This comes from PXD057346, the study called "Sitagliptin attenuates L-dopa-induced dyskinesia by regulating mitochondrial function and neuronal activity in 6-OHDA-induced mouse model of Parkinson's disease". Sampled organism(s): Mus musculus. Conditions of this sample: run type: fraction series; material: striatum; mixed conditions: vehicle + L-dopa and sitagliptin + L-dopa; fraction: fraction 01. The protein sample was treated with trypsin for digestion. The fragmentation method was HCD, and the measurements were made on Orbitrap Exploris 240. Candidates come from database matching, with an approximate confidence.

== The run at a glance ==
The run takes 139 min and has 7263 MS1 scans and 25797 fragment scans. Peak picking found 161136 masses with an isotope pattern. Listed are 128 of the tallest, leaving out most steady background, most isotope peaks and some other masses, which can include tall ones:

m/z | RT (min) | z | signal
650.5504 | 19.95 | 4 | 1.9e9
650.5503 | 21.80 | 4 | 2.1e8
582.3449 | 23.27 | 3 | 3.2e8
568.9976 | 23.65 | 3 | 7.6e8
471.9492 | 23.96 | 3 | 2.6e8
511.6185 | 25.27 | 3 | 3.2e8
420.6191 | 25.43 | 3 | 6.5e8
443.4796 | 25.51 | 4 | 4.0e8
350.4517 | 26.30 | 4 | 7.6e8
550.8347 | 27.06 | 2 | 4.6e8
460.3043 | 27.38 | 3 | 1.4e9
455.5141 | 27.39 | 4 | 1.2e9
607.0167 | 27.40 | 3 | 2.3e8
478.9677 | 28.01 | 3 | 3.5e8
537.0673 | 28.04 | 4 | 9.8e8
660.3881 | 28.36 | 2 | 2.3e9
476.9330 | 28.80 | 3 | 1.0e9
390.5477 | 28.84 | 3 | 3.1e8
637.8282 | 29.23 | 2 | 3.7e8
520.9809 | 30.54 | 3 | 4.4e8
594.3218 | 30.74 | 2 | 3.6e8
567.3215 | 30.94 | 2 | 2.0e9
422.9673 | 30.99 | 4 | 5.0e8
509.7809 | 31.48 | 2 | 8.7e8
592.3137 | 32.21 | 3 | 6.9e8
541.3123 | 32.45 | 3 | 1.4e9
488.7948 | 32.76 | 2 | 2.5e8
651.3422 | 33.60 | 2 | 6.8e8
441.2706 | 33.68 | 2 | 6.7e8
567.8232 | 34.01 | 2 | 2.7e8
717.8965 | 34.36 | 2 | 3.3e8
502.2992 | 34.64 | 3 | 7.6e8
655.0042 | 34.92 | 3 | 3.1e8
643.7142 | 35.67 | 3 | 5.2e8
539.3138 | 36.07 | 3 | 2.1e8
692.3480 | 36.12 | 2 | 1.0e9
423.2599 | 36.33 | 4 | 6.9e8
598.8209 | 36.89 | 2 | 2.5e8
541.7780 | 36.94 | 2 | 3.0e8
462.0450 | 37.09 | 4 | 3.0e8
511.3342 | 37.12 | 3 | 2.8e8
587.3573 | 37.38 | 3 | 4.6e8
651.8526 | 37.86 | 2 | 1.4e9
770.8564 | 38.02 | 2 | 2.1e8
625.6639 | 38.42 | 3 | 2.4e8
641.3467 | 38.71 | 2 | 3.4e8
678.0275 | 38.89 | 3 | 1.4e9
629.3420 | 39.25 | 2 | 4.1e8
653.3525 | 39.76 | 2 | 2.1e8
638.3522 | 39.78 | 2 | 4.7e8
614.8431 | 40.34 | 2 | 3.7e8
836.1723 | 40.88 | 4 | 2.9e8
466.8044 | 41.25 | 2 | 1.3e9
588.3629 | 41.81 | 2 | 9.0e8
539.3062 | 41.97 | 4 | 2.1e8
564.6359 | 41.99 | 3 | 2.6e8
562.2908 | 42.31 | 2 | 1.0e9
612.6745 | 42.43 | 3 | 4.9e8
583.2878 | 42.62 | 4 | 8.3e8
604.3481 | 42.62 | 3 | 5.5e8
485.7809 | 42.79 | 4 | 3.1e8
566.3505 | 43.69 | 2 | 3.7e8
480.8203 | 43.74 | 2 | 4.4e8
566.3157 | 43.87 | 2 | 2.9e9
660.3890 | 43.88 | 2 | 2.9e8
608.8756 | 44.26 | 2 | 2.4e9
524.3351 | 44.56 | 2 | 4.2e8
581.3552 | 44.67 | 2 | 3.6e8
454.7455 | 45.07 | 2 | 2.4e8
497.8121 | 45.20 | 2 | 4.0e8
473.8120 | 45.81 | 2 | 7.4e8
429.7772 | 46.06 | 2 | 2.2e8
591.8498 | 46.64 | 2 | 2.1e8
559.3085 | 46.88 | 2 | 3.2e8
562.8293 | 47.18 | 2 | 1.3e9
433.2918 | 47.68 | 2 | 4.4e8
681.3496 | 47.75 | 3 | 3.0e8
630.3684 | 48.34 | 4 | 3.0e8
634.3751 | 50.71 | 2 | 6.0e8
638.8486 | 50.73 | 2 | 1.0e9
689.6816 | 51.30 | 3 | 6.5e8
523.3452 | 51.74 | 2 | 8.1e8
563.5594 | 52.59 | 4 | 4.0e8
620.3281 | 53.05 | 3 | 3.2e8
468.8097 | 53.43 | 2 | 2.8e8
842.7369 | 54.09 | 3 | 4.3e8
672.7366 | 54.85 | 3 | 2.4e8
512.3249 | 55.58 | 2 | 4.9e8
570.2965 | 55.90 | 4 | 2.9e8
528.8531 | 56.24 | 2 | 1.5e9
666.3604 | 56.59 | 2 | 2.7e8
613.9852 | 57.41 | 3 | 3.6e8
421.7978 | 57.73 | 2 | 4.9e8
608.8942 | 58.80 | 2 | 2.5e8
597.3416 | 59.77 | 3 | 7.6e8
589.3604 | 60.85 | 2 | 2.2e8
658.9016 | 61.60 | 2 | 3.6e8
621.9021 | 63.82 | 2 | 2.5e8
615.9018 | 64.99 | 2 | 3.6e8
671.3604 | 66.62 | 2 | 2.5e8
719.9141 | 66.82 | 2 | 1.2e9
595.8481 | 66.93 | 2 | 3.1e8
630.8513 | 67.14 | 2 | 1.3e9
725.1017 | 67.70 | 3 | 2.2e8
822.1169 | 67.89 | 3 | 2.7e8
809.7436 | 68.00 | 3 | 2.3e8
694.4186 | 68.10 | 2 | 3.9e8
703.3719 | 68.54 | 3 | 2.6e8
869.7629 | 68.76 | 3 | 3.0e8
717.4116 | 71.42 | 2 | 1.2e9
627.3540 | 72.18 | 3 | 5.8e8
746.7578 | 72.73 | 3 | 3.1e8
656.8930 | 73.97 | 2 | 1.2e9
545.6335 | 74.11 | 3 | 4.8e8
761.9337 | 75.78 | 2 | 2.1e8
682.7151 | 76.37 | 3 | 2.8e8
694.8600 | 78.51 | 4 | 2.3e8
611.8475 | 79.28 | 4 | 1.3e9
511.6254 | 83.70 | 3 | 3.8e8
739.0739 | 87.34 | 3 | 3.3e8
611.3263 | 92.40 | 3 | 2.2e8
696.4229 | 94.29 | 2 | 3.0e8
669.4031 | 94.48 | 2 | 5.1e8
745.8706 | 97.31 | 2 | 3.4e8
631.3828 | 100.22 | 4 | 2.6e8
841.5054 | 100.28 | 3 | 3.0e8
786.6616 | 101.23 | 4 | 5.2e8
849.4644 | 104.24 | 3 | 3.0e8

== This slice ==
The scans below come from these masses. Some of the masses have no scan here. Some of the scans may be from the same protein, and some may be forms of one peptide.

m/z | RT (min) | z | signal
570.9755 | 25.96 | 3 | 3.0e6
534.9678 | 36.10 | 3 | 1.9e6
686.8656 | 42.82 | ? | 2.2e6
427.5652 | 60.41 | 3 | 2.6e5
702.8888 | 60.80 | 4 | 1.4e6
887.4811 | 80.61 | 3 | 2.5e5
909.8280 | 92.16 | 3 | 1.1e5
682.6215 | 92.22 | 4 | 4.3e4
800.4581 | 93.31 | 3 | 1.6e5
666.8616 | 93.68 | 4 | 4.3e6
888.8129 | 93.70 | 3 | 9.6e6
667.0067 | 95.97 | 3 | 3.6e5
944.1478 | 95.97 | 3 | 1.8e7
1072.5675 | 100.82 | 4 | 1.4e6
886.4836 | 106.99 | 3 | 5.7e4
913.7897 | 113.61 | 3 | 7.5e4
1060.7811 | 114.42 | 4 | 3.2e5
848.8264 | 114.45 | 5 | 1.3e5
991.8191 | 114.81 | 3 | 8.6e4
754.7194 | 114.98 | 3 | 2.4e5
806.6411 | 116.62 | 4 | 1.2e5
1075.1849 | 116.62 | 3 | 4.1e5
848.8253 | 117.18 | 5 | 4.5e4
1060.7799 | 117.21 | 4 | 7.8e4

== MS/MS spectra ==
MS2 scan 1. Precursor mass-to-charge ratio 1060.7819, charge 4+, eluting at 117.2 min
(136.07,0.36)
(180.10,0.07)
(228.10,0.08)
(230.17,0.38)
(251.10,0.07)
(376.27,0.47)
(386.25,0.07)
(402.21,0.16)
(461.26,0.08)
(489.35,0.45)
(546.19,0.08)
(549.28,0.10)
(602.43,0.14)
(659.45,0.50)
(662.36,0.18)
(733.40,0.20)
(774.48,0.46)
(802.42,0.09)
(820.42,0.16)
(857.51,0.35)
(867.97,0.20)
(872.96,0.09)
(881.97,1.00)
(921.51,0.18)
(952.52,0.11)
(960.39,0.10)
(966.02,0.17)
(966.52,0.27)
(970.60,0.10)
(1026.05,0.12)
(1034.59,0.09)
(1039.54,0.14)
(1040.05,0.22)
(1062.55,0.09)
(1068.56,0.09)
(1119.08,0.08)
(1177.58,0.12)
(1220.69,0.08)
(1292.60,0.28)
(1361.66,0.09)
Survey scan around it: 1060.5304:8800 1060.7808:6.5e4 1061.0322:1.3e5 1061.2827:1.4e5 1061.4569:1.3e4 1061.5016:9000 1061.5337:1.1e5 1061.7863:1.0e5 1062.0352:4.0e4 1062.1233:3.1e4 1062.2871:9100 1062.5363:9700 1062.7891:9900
Sequence: [+229.1629]-GDFLASLEN[+0.9840]DIK[+229.1629]PAFGTNQEDYASYIM[+15.9949]N[+0.9840]GIIK[+229.1629] 0.98
Source protein: Vesicle-fusing ATPase (Nsf, P46460)
Matched peaks:
immonium Y	136.07
cleaved tag	230.17
internal SY	251.10
y1+	376.27
b2+	402.21
y6++	461.26
y2+	489.35
b3+	549.28
y3+	602.43
y4+	659.45
b4+	662.36
b5+	733.40
y5+	774.48
b6-H2O+	802.42
b6+	820.42
y6-CH4SO+	857.51
b12-H2O++	872.96
b12++	881.97
y6+	921.51
b14++	966.02
b14++ isotope	966.52
y7-CH4SO+	970.60
y7+	1034.59
b15++	1039.54
b15++ isotope	1040.05
b8+	1062.55
b9+	1177.58
y9-CH4SO+	1220.69
b10+	1292.60
b21++	1361.66

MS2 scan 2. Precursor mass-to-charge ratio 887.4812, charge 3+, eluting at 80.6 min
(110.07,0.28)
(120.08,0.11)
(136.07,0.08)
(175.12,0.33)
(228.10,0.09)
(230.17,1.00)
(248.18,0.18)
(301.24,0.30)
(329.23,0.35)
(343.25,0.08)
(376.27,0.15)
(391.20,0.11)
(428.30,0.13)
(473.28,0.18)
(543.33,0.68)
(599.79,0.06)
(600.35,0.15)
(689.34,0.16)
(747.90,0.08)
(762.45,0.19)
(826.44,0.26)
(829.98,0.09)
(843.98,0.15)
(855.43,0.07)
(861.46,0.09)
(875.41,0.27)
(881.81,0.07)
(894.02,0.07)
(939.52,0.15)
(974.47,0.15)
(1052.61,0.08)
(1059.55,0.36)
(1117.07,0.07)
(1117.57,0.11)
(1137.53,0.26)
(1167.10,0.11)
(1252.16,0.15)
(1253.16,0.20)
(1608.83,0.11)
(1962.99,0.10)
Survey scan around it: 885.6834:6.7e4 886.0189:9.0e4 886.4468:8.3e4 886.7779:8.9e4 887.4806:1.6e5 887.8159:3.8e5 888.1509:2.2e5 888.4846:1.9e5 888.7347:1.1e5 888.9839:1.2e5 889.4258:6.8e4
Sequence: [+229.1629]-VVN[+0.9840]GPEILNK[+229.1629]YVGESEANIR 0.99
Source protein: Vesicle-fusing ATPase (Nsf, P46460)
Matched peaks:
immonium Y	136.07
y1+	175.12
cleaved tag	230.17
a1+	301.24
b1+	329.23
b2+	428.30
y4+	473.28
b3+	543.33
b4+	600.35
y6+	689.34
y11++	747.90
b10++	762.45
b6+	826.44
b11++	843.98
y13++	861.46
y8+	875.41
p-NH3+++	881.81
b7+	939.52
y9+	974.47
b8+	1052.61
y17++	1059.55
y18++	1117.07
y18++ isotope	1117.57
y10+	1137.53
y12+	1608.83

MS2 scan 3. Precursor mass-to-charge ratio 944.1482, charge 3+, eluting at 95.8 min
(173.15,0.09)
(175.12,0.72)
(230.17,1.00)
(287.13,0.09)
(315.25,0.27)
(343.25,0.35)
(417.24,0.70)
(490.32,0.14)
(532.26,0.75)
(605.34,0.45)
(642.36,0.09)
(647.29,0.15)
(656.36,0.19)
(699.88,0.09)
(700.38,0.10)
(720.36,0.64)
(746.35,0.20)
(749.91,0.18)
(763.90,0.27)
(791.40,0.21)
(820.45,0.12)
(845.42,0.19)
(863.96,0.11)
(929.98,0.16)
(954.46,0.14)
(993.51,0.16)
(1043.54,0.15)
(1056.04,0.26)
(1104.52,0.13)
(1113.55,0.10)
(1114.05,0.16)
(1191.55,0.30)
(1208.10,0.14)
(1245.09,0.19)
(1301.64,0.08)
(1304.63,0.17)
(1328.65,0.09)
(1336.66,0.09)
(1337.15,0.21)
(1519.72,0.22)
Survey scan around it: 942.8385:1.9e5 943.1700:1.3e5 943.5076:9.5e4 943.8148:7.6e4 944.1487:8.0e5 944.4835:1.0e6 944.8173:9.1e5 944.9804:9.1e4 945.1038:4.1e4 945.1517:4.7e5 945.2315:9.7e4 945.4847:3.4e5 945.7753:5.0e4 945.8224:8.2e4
Sequence: [+229.1629]-IFDDAYK[+229.1629]SQLSC[+57.0215]VVVDDIER 0.99
Source protein: Vesicle-fusing ATPase (Nsf, P46460)
Matched peaks:
y1+	175.12
cleaved tag	230.17
y2-NH3+	287.13
a1+	315.25
b1+	343.25
y3+	417.24
b2+	490.32
y4+	532.26
b3+	605.34
y5+	647.29
b7++	656.36
b8++	699.88
b8++ isotope	700.38
b4+	720.36
y6+	746.35
b9++	763.90
b5+	791.40
b10++	820.45
y7+	845.42
b11++	863.96
y14-H2O++	929.98
b6+	954.46
b13++	993.51
y16++	1056.04
y9+	1104.52
y17++	1113.55
y17++ isotope	1114.05
y10+	1191.55
y11+	1304.63
b19++	1328.65
y13+	1519.72

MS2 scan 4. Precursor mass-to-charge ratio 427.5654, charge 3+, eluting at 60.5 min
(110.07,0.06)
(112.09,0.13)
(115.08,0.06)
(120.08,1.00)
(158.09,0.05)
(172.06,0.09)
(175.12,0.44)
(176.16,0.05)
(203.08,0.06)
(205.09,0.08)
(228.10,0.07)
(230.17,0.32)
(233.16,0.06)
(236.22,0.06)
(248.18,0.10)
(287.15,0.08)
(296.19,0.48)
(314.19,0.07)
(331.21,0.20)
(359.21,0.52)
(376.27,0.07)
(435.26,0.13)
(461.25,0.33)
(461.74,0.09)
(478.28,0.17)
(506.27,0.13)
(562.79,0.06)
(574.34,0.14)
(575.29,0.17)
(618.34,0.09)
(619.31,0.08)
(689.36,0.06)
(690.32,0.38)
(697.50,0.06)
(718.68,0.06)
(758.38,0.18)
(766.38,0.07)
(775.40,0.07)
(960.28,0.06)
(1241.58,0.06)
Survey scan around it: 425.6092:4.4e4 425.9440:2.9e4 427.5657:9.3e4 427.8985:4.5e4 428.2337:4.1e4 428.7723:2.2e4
Sequence: [+229.1629]-EFS[-18.0106]DIFRR 0.85; anything else 0.15
Source protein: Vesicle-fusing ATPase (Nsf, P46460)
Matched peaks:
immonium R-NH3	112.09
immonium F	120.08
y1-NH3+	158.09
y1+	175.12
cleaved tag	230.17
y4++	296.19
y2-NH3+	314.19
y2+	331.21
b1+	359.21
y3-NH3+	461.25
y7++	461.74
y3+	478.28
b2+	506.27
y4-NH3+	574.34
b3+	575.29
y5-NH3+	689.36
b4+	690.32
y6-NH3+	758.38
y6+	775.40

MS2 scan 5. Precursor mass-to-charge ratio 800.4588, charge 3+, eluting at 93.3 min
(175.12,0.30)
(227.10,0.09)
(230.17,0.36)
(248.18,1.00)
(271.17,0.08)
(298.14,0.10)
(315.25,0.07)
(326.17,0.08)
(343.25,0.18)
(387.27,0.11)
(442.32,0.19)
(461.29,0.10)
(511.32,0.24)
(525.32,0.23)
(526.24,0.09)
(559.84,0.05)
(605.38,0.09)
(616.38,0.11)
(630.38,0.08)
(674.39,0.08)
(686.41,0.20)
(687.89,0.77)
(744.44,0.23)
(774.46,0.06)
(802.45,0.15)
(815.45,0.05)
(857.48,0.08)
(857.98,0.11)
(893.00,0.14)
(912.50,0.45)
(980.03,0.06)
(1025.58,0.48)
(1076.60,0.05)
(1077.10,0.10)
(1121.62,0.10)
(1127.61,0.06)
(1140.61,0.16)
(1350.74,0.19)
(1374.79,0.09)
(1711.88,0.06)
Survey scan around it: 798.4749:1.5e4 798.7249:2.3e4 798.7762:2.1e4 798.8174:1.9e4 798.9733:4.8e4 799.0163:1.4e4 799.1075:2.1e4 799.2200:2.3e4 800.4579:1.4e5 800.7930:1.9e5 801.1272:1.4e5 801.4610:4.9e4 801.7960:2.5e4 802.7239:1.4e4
Sequence: [+229.1629]-LEVK[+229.1629]M[+15.9949]EIGLPD[-18.0106]EK[+229.1629]GR 0.25; [+229.1629]-LEVK[+229.1629]M[+15.9949]EIGLPDE[-18.0106]K[+229.1629]GR 0.15; anything else 0.60
The doubt is over which residue is modified.
Source protein: Vesicle-fusing ATPase (Nsf, P46460), if the peptide is right
Matched peaks (first sequence):
y1+	175.12
cleaved tag	230.17
a1+	315.25
b1+	343.25
b8++	687.89
b9++	744.44
y5+	815.45
y6+	912.50
y7+	1025.58
b8+	1374.79

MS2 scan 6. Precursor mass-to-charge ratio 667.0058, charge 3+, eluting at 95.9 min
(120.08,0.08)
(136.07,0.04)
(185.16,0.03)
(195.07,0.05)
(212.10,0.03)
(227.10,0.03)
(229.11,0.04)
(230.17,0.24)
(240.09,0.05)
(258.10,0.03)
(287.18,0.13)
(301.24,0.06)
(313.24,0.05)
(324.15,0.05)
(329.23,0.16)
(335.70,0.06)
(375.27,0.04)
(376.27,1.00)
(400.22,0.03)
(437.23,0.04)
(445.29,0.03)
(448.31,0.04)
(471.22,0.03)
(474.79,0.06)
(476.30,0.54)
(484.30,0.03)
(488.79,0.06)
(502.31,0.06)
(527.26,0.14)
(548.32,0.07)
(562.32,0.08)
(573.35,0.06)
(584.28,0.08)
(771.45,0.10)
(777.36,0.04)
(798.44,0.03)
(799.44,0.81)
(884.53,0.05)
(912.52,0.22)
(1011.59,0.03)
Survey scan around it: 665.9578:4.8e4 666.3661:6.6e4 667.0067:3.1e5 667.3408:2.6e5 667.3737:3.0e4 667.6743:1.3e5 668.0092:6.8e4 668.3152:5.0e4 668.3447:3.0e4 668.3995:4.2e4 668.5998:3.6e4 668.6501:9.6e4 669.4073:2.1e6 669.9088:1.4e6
Sequence: [+229.1629]-VFPPEIVEQM[+15.9949]GC[+47.9847]K[+229.1629] 0.90
Source protein: Vesicle-fusing ATPase (Nsf, P46460)
Matched peaks:
immonium F	120.08
internal PE	227.10
internal VE	229.11
cleaved tag	230.17
internal EQ-H2O	240.09
internal EQ	258.10
a1+	301.24
internal PPE	324.15
b1+	329.23
y1+	376.27
internal PPEI	437.23
a2+	448.31
internal FPPE	471.22
b2+	476.30
y2+	527.26
b3+	573.35
y3+	584.28
a5+	771.45
b5+	799.44
a6+	884.53
b6+	912.52
b7+	1011.59

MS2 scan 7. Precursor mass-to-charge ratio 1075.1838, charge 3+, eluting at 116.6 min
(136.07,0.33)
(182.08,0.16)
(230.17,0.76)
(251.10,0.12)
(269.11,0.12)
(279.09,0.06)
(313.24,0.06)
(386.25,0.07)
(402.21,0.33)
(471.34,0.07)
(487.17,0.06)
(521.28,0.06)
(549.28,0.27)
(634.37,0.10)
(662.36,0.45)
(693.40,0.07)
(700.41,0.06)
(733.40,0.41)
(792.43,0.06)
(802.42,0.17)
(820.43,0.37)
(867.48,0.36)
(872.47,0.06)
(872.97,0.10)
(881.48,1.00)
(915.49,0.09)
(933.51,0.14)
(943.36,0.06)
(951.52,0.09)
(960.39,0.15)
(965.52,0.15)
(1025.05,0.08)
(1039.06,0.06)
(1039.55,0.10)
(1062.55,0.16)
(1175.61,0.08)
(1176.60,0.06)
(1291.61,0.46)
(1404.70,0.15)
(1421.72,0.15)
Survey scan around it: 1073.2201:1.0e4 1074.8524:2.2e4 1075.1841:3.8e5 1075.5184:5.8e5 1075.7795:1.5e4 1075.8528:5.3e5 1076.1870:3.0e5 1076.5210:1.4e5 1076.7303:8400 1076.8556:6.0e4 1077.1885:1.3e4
Compared with scan 1, the neutral mass is about 1016.57 Da lighter. Recurring here: that scan's b2+, b3+, b4+, b5+, b6+ and b8+.
Sequence: [+229.1629]-GDFLASLENDIK[+229.1629]PAFGTNQEDYASY 0.99
Source protein: Vesicle-fusing ATPase (Nsf, P46460)
Matched peaks:
immonium Y	136.07
y1+	182.08
cleaved tag	230.17
y2-H2O+	251.10
y2+	269.11
internal DY	279.09
b2+	402.21
internal IK[+229.1629]	471.34
internal NQED	487.17
a3+	521.28
b3+	549.28
a4+	634.37
b4+	662.36
internal NDIK[+229.1629]	700.41
b5+	733.40
a6+	792.43
b6-H2O+	802.42
b6+	820.43
b12-H2O++	872.47
b12-NH3++	872.97
b12++	881.48
b7-H2O+	915.49
b7+	933.51
b14++	965.52
b15++	1039.06
b15++ isotope	1039.55
b8+	1062.55
b9+	1176.60
b10+	1291.61
b11+	1404.70

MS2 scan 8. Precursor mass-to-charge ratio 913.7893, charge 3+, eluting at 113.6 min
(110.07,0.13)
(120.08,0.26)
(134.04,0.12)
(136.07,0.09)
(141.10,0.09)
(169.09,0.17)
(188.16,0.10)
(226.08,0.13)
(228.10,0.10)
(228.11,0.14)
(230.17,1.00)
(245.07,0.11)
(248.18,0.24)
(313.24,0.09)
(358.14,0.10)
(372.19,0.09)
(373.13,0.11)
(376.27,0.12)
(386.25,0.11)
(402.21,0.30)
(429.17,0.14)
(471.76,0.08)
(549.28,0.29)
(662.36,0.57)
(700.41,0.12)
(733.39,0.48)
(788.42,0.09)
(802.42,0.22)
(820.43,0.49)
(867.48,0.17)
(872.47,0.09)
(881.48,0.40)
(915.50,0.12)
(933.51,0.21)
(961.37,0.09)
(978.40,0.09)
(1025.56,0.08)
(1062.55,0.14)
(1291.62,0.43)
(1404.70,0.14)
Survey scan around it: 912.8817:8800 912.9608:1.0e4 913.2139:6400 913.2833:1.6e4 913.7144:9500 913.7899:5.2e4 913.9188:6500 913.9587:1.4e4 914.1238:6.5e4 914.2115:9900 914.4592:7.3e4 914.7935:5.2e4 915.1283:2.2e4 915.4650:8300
Relative to scan 7, the neutral mass is about 484.18 Da lighter. Recurring here: that scan's b4+, b5+, b6+, b7+, b8+, b10+, b11+ and b12++.
Sequence: [+229.1629]-GDFLASLENDIK[+229.1629]PAFGTNQED 0.99
Source protein: Vesicle-fusing ATPase (Nsf, P46460)
Matched peaks:
immonium F	120.08
y1+	134.04
internal PA-CO	141.10
internal PA	169.09
cleaved tag	230.17
y2-H2O+	245.07
y3-H2O+	373.13
b2+	402.21
b3+	549.28
b4+	662.36
internal NDIK[+229.1629]	700.41
b5+	733.39
b6-H2O+	802.42
b6+	820.43
b12-H2O++	872.47
b12++	881.48
b7-H2O+	915.50
b7+	933.51
y9-NH3+	961.37
y9+	978.40
b8+	1062.55
b10+	1291.62
b11+	1404.70

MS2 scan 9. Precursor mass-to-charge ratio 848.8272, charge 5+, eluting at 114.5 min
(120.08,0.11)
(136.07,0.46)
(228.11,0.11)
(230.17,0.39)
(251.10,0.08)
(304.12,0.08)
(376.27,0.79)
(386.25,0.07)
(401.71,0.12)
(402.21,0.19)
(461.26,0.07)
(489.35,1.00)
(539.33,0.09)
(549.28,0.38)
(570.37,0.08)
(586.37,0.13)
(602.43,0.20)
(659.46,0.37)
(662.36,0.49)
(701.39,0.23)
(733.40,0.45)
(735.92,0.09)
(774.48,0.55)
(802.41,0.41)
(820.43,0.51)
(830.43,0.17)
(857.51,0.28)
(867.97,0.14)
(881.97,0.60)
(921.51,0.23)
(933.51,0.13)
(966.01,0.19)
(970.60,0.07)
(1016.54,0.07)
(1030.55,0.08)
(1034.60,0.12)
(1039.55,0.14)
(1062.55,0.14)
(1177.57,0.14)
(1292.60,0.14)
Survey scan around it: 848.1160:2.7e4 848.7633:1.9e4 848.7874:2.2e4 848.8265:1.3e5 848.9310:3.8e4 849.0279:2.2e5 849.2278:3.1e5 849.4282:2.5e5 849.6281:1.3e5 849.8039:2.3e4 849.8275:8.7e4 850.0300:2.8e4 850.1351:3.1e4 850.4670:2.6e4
The same neutral mass as scan 1, at another charge, but 3 min earlier. The peaks in common include that scan's y1+, y2+, y3+, y4+, y5+, y6+, y6++ and y7+.
Sequence: [+229.1629]-GDFLASLEN[+0.9840]DIK[+229.1629]PAFGTNQEDYASYIM[+15.9949]N[+0.9840]GIIK[+229.1629] 0.99
Source protein: Vesicle-fusing ATPase (Nsf, P46460)
Matched peaks:
immonium F	120.08
immonium Y	136.07
cleaved tag	230.17
internal SY	251.10
y1+	376.27
b2+	402.21
y6++	461.26
y2+	489.35
b3+	549.28
internal DIK[+229.1629]	586.37
y3+	602.43
y4+	659.46
b4+	662.36
internal N[+0.9840]DIK[+229.1629]	701.39
b5+	733.40
y5+	774.48
b6-H2O+	802.41
b6+	820.43
y6-CH4SO+	857.51
b12++	881.97
y6+	921.51
b7+	933.51
b14++	966.01
y7-CH4SO+	970.60
b15-H2O++	1030.55
y7+	1034.60
b15++	1039.55
b8+	1062.55
b9+	1177.57
b10+	1292.60

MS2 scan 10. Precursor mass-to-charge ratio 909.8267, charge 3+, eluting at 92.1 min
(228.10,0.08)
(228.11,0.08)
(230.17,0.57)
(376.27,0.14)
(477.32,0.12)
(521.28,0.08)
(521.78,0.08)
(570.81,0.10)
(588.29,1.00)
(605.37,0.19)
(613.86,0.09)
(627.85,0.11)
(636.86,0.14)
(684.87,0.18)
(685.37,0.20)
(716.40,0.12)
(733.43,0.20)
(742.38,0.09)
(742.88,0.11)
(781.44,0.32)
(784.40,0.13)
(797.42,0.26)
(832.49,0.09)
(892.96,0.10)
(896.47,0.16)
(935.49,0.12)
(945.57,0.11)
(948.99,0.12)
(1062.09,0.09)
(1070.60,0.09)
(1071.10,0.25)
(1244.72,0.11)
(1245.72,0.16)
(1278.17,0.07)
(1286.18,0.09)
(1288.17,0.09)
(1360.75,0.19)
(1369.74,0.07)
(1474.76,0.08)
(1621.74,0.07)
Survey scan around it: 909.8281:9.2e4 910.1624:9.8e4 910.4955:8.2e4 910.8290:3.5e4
Sequence: [+229.1629]-WGDPVTRVLDDGELLVQQTK[+229.1629] 0.99
Source protein: Vesicle-fusing ATPase (Nsf, P46460)
Matched peaks:
cleaved tag	230.17
y1+	376.27
y2+	477.32
b7++	521.28
b7++ isotope	521.78
b8++	570.81
b3+	588.29
y3+	605.37
y9-H2O++	613.86
b10++	684.87
b10++ isotope	685.37
y4-NH3+	716.40
y4+	733.43
b11++	742.38
b11++ isotope	742.88
b5+	784.40
y5+	832.49
y6+	945.57
y17-NH3++	1062.09
y17++	1070.60
y9+	1244.72
y9+ isotope	1245.72
y11+	1474.76

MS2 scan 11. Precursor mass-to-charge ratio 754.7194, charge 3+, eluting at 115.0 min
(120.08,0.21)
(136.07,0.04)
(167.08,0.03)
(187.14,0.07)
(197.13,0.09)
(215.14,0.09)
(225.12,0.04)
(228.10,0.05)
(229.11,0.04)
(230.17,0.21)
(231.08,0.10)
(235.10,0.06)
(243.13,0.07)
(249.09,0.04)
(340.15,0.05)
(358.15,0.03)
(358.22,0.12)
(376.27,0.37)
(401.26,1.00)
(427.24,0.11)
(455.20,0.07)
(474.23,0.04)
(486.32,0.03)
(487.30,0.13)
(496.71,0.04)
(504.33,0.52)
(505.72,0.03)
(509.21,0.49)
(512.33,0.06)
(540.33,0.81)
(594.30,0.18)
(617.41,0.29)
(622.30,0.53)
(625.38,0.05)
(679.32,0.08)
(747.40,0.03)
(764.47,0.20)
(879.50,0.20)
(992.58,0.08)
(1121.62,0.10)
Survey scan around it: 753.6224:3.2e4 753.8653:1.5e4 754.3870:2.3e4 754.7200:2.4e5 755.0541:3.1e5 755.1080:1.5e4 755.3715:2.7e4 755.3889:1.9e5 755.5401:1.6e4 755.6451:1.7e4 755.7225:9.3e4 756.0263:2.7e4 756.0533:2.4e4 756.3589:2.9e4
Sequence: [+229.1629]-QC[+47.9847]IGTM[+15.9949]TIEIDFLQK[+229.1629] 0.90
Source protein: Vesicle-fusing ATPase (Nsf, P46460)
Matched peaks:
immonium F	120.08
internal TI-CO	187.14
internal TI-H2O	197.13
internal TI	215.14
internal IE-H2O	225.12
internal ID	229.11
cleaved tag	230.17
internal TM[+15.9949]-H2O	231.08
internal IE	243.13
internal TM[+15.9949]	249.09
internal EID-H2O	340.15
internal EID	358.15
b1+	358.22
y1+	376.27
y2-H2O+	486.32
y2-NH3+	487.30
y2+	504.33
b2+	509.21
a3+	594.30
y3+	617.41
b3+	622.30
b4+	679.32
y4+	764.47
y5+	879.50
y6+	992.58
y7+	1121.62

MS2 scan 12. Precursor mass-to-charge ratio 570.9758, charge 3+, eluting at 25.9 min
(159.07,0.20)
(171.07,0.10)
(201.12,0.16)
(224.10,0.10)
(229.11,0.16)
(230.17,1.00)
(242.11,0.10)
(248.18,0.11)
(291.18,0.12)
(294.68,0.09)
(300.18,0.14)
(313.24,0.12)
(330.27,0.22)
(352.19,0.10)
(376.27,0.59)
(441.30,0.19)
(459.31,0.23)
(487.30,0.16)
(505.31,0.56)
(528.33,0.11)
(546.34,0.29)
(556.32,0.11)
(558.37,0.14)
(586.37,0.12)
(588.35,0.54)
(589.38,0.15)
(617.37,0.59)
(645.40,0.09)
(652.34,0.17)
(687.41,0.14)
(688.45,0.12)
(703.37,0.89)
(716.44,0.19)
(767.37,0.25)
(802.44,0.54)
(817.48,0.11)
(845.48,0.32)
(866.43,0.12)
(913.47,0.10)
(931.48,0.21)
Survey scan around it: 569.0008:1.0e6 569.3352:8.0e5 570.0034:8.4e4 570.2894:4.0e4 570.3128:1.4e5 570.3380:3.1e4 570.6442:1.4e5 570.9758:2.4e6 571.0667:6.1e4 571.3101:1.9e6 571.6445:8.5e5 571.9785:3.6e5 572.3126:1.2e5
Sequence: ASTK[+229.1629]VEVDM[+15.9949]EK[+229.1629] 0.99
Source protein: Vesicle-fusing ATPase (Nsf, P46460)
Matched peaks:
b2+	159.07
cleaved tag	230.17
b3-H2O+	242.11
b4-H2O++	300.18
y1+	376.27
y2-H2O+	487.30
y2+	505.31
internal STK[+229.1629]-H2O	528.33
internal STK[+229.1629]	546.34
internal TK[+229.1629]V	558.37
internal K[+229.1629]VE	586.37
y3-CH4SO+	588.35
a4+	589.38
b4+	617.37
internal STK[+229.1629]V	645.40
y3+	652.34
internal TK[+229.1629]VE	687.41
a5+	688.45
y4-CH4SO+	703.37
b5+	716.44
y4+	767.37
y5-CH4SO+	802.44
a6+	817.48
b6+	845.48
y5+	866.43
y6-CH4SO+	931.48

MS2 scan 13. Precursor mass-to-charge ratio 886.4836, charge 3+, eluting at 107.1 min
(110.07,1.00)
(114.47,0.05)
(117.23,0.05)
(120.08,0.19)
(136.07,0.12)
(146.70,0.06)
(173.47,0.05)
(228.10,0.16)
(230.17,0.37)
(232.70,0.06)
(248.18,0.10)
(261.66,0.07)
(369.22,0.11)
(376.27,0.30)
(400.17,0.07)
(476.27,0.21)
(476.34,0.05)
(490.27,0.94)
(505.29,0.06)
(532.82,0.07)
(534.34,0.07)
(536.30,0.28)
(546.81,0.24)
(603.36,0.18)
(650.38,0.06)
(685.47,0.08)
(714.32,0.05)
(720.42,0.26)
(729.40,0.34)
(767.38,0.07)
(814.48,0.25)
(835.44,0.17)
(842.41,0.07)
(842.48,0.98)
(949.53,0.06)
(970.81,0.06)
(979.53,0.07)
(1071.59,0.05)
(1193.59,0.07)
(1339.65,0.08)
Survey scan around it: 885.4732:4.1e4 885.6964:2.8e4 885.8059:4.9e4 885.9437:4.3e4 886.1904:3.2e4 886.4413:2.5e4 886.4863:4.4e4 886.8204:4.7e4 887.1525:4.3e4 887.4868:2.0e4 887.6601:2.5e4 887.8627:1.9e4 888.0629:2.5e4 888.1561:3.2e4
Sequence: [+229.1629]-LGANSGLHIIIFDEIDAIC[+57.0215]K[+229.1629] 0.90
Source protein: Vesicle-fusing ATPase (Nsf, P46460)
Matched peaks:
immonium H	110.07
immonium F	120.08
cleaved tag	230.17
y1+	376.27
b8++	490.27
y2+	536.30
b9++	546.81
b10++	603.36
y4+	720.42
b6+	729.40
a7+	814.48
y5+	835.44
b7+	842.48
b8+	979.53
y9+	1339.65

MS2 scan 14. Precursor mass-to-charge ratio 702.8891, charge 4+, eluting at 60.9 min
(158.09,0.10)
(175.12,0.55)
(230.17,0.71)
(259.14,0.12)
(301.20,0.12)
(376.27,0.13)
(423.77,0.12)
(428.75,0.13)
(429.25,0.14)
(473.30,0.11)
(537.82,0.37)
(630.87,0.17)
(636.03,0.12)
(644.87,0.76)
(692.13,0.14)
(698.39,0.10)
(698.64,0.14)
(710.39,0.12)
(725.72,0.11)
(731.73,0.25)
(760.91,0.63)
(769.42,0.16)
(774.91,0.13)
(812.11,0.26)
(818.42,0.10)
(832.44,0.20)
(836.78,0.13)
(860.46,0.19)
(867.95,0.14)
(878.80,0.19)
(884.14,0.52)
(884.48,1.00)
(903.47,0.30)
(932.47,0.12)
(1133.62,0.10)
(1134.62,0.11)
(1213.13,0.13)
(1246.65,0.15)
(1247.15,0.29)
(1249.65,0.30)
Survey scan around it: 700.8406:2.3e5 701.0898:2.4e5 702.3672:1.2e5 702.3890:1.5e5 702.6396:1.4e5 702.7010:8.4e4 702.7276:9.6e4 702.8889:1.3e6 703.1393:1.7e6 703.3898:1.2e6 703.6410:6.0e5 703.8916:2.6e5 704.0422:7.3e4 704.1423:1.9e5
Sequence: [+229.1629]-ASTK[+229.1629]VEVDMEK[+229.1629]AESLQVTR 0.99
Source protein: Vesicle-fusing ATPase (Nsf, P46460)
Matched peaks:
y1-NH3+	158.09
y1+	175.12
cleaved tag	230.17
y2-NH3+	259.14
b1+	301.20
b4++	423.77
b5++	473.30
b6++	537.82
y9++	630.87
b11+++	636.03
b8++	644.87
p-H2O++++	698.39
p-NH3++++	698.64
b9++	710.39
b14+++	731.73
y11++	760.91
b15+++	769.42
b10++	774.91
b16+++	812.11
y12++	818.42
y7+	832.44
y18+++	836.78
y13++	867.95
y8+	903.47
y14++	932.47

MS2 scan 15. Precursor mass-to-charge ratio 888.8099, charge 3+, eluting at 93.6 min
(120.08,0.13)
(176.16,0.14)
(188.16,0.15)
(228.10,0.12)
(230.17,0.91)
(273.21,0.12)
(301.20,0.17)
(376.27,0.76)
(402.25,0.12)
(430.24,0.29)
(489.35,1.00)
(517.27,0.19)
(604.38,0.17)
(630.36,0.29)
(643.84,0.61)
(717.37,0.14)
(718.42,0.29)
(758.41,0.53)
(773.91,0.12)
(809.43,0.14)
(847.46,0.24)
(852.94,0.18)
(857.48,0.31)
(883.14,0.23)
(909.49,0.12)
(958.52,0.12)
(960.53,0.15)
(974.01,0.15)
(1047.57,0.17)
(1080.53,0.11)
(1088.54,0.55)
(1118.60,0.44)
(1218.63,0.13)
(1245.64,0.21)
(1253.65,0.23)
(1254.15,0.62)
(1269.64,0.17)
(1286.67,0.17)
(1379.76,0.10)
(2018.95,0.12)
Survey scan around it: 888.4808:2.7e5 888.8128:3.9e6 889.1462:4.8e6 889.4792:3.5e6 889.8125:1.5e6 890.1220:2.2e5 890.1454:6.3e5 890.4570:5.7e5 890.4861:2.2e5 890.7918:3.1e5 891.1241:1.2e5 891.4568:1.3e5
Sequence: [+229.1629]-AESLQVTRGDFLASLENDIK[+229.1629] 0.99
Source protein: Vesicle-fusing ATPase (Nsf, P46460)
Matched peaks:
immonium F	120.08
cleaved tag	230.17
a1+	273.21
b1+	301.20
y1+	376.27
a2+	402.25
b2+	430.24
y2+	489.35
b3+	517.27
y3+	604.38
b4+	630.36
b10++	643.84
b11++	717.37
y4+	718.42
b5+	758.41
b12++	773.91
b13++	809.43
y5+	847.46
b14++	852.94
b6+	857.48
p-NH3+++	883.14
b15++	909.49
b7+	958.52
y6+	960.53
b16++	974.01
y7+	1047.57
b18++	1088.54
y8+	1118.60
b10-NH3+	1269.64
b10+	1286.67

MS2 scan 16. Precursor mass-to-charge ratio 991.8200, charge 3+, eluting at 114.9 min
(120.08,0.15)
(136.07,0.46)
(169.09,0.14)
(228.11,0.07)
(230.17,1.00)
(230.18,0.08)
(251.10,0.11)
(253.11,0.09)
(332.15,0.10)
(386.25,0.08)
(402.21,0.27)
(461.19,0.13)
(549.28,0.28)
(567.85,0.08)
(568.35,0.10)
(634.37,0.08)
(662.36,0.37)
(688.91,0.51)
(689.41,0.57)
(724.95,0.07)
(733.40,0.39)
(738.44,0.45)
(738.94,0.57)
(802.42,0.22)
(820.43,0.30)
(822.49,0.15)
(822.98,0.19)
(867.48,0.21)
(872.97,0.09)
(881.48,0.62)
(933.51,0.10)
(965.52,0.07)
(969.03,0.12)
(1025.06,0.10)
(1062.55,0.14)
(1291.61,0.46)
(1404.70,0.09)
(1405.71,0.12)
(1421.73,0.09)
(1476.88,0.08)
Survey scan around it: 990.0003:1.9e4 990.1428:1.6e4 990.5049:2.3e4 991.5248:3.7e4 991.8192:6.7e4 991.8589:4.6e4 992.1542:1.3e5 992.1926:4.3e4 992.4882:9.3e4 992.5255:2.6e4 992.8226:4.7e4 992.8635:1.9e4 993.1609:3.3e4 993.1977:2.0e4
Compared with scan 8, this peptide measures about 234.09 Da heavier. The peaks in common include that scan's b4+, b5+, b6+, b7+, b8+, b10+, b11+ and b12++.
Sequence: [+229.1629]-GDFLASLENDIK[+229.1629]PAFGTNQEDYA 0.99
Source protein: Vesicle-fusing ATPase (Nsf, P46460)
Matched peaks:
immonium F	120.08
immonium Y	136.07
internal PA	169.09
cleaved tag	230.17
y2+	253.11
b2+	402.21
b3+	549.28
a4+	634.37
b4+	662.36
b5+	733.40
b6-H2O+	802.42
b6+	820.43
b12-NH3++	872.97
b12++	881.48
b7+	933.51
b14++	965.52
b8+	1062.55
b10+	1291.61
b11+	1404.70
b11+ isotope	1405.71

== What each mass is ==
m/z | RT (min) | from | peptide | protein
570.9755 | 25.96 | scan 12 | ASTK[+229.1629]VEVDM[+15.9949]EK[+229.1629] | Nsf
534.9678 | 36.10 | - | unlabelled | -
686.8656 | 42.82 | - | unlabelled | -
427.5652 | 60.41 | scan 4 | [+229.1629]-EFS[-18.0106]DIFRR | Nsf
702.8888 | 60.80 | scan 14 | [+229.1629]-ASTK[+229.1629]VEVDMEK[+229.1629]AESLQVTR | Nsf
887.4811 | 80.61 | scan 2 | [+229.1629]-VVN[+0.9840]GPEILNK[+229.1629]YVGESEANIR | Nsf
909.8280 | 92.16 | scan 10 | [+229.1629]-WGDPVTRVLDDGELLVQQTK[+229.1629] | Nsf
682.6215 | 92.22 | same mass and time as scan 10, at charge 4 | [+229.1629]-WGDPVTRVLDDGELLVQQTK[+229.1629] | Nsf
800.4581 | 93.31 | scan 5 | [+229.1629]-LEVK[+229.1629]M[+15.9949]EIGLPD[-18.0106]EK[+229.1629]GR (only a guess) | Nsf, if the peptide is right
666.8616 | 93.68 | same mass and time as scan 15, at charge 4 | [+229.1629]-AESLQVTRGDFLASLENDIK[+229.1629] | Nsf
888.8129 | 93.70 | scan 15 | [+229.1629]-AESLQVTRGDFLASLENDIK[+229.1629] | Nsf
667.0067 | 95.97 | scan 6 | [+229.1629]-VFPPEIVEQM[+15.9949]GC[+47.9847]K[+229.1629] | Nsf
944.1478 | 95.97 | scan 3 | [+229.1629]-IFDDAYK[+229.1629]SQLSC[+57.0215]VVVDDIER | Nsf
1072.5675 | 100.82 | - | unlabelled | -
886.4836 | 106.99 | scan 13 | [+229.1629]-LGANSGLHIIIFDEIDAIC[+57.0215]K[+229.1629] | Nsf
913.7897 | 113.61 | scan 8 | [+229.1629]-GDFLASLENDIK[+229.1629]PAFGTNQED | Nsf
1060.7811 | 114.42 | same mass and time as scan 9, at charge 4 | [+229.1629]-GDFLASLEN[+0.9840]DIK[+229.1629]PAFGTNQEDYASYIM[+15.9949]N[+0.9840]GIIK[+229.1629] | Nsf
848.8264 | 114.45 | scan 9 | [+229.1629]-GDFLASLEN[+0.9840]DIK[+229.1629]PAFGTNQEDYASYIM[+15.9949]N[+0.9840]GIIK[+229.1629] | Nsf
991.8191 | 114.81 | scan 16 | [+229.1629]-GDFLASLENDIK[+229.1629]PAFGTNQEDYA | Nsf
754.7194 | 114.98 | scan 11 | [+229.1629]-QC[+47.9847]IGTM[+15.9949]TIEIDFLQK[+229.1629] | Nsf
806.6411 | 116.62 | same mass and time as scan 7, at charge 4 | [+229.1629]-GDFLASLENDIK[+229.1629]PAFGTNQEDYASY | Nsf
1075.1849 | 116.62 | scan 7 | [+229.1629]-GDFLASLENDIK[+229.1629]PAFGTNQEDYASY | Nsf
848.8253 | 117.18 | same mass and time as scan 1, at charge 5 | [+229.1629]-GDFLASLEN[+0.9840]DIK[+229.1629]PAFGTNQEDYASYIM[+15.9949]N[+0.9840]GIIK[+229.1629] | Nsf
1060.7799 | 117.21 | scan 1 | [+229.1629]-GDFLASLEN[+0.9840]DIK[+229.1629]PAFGTNQEDYASYIM[+15.9949]N[+0.9840]GIIK[+229.1629] | Nsf

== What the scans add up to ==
- Scans 1, 2, 3, 4, 6, 7, 8, 9, 10, 11, 12, 13, 14, 15 and 16: 14 peptides of Vesicle-fusing ATPase (Nsf, P46460). These scans cover residues 90-104, 226-233, 239-251, 284-303, 316-335, 459-529 and 588-607 of its 744 residues. Scan 5 may belong here too.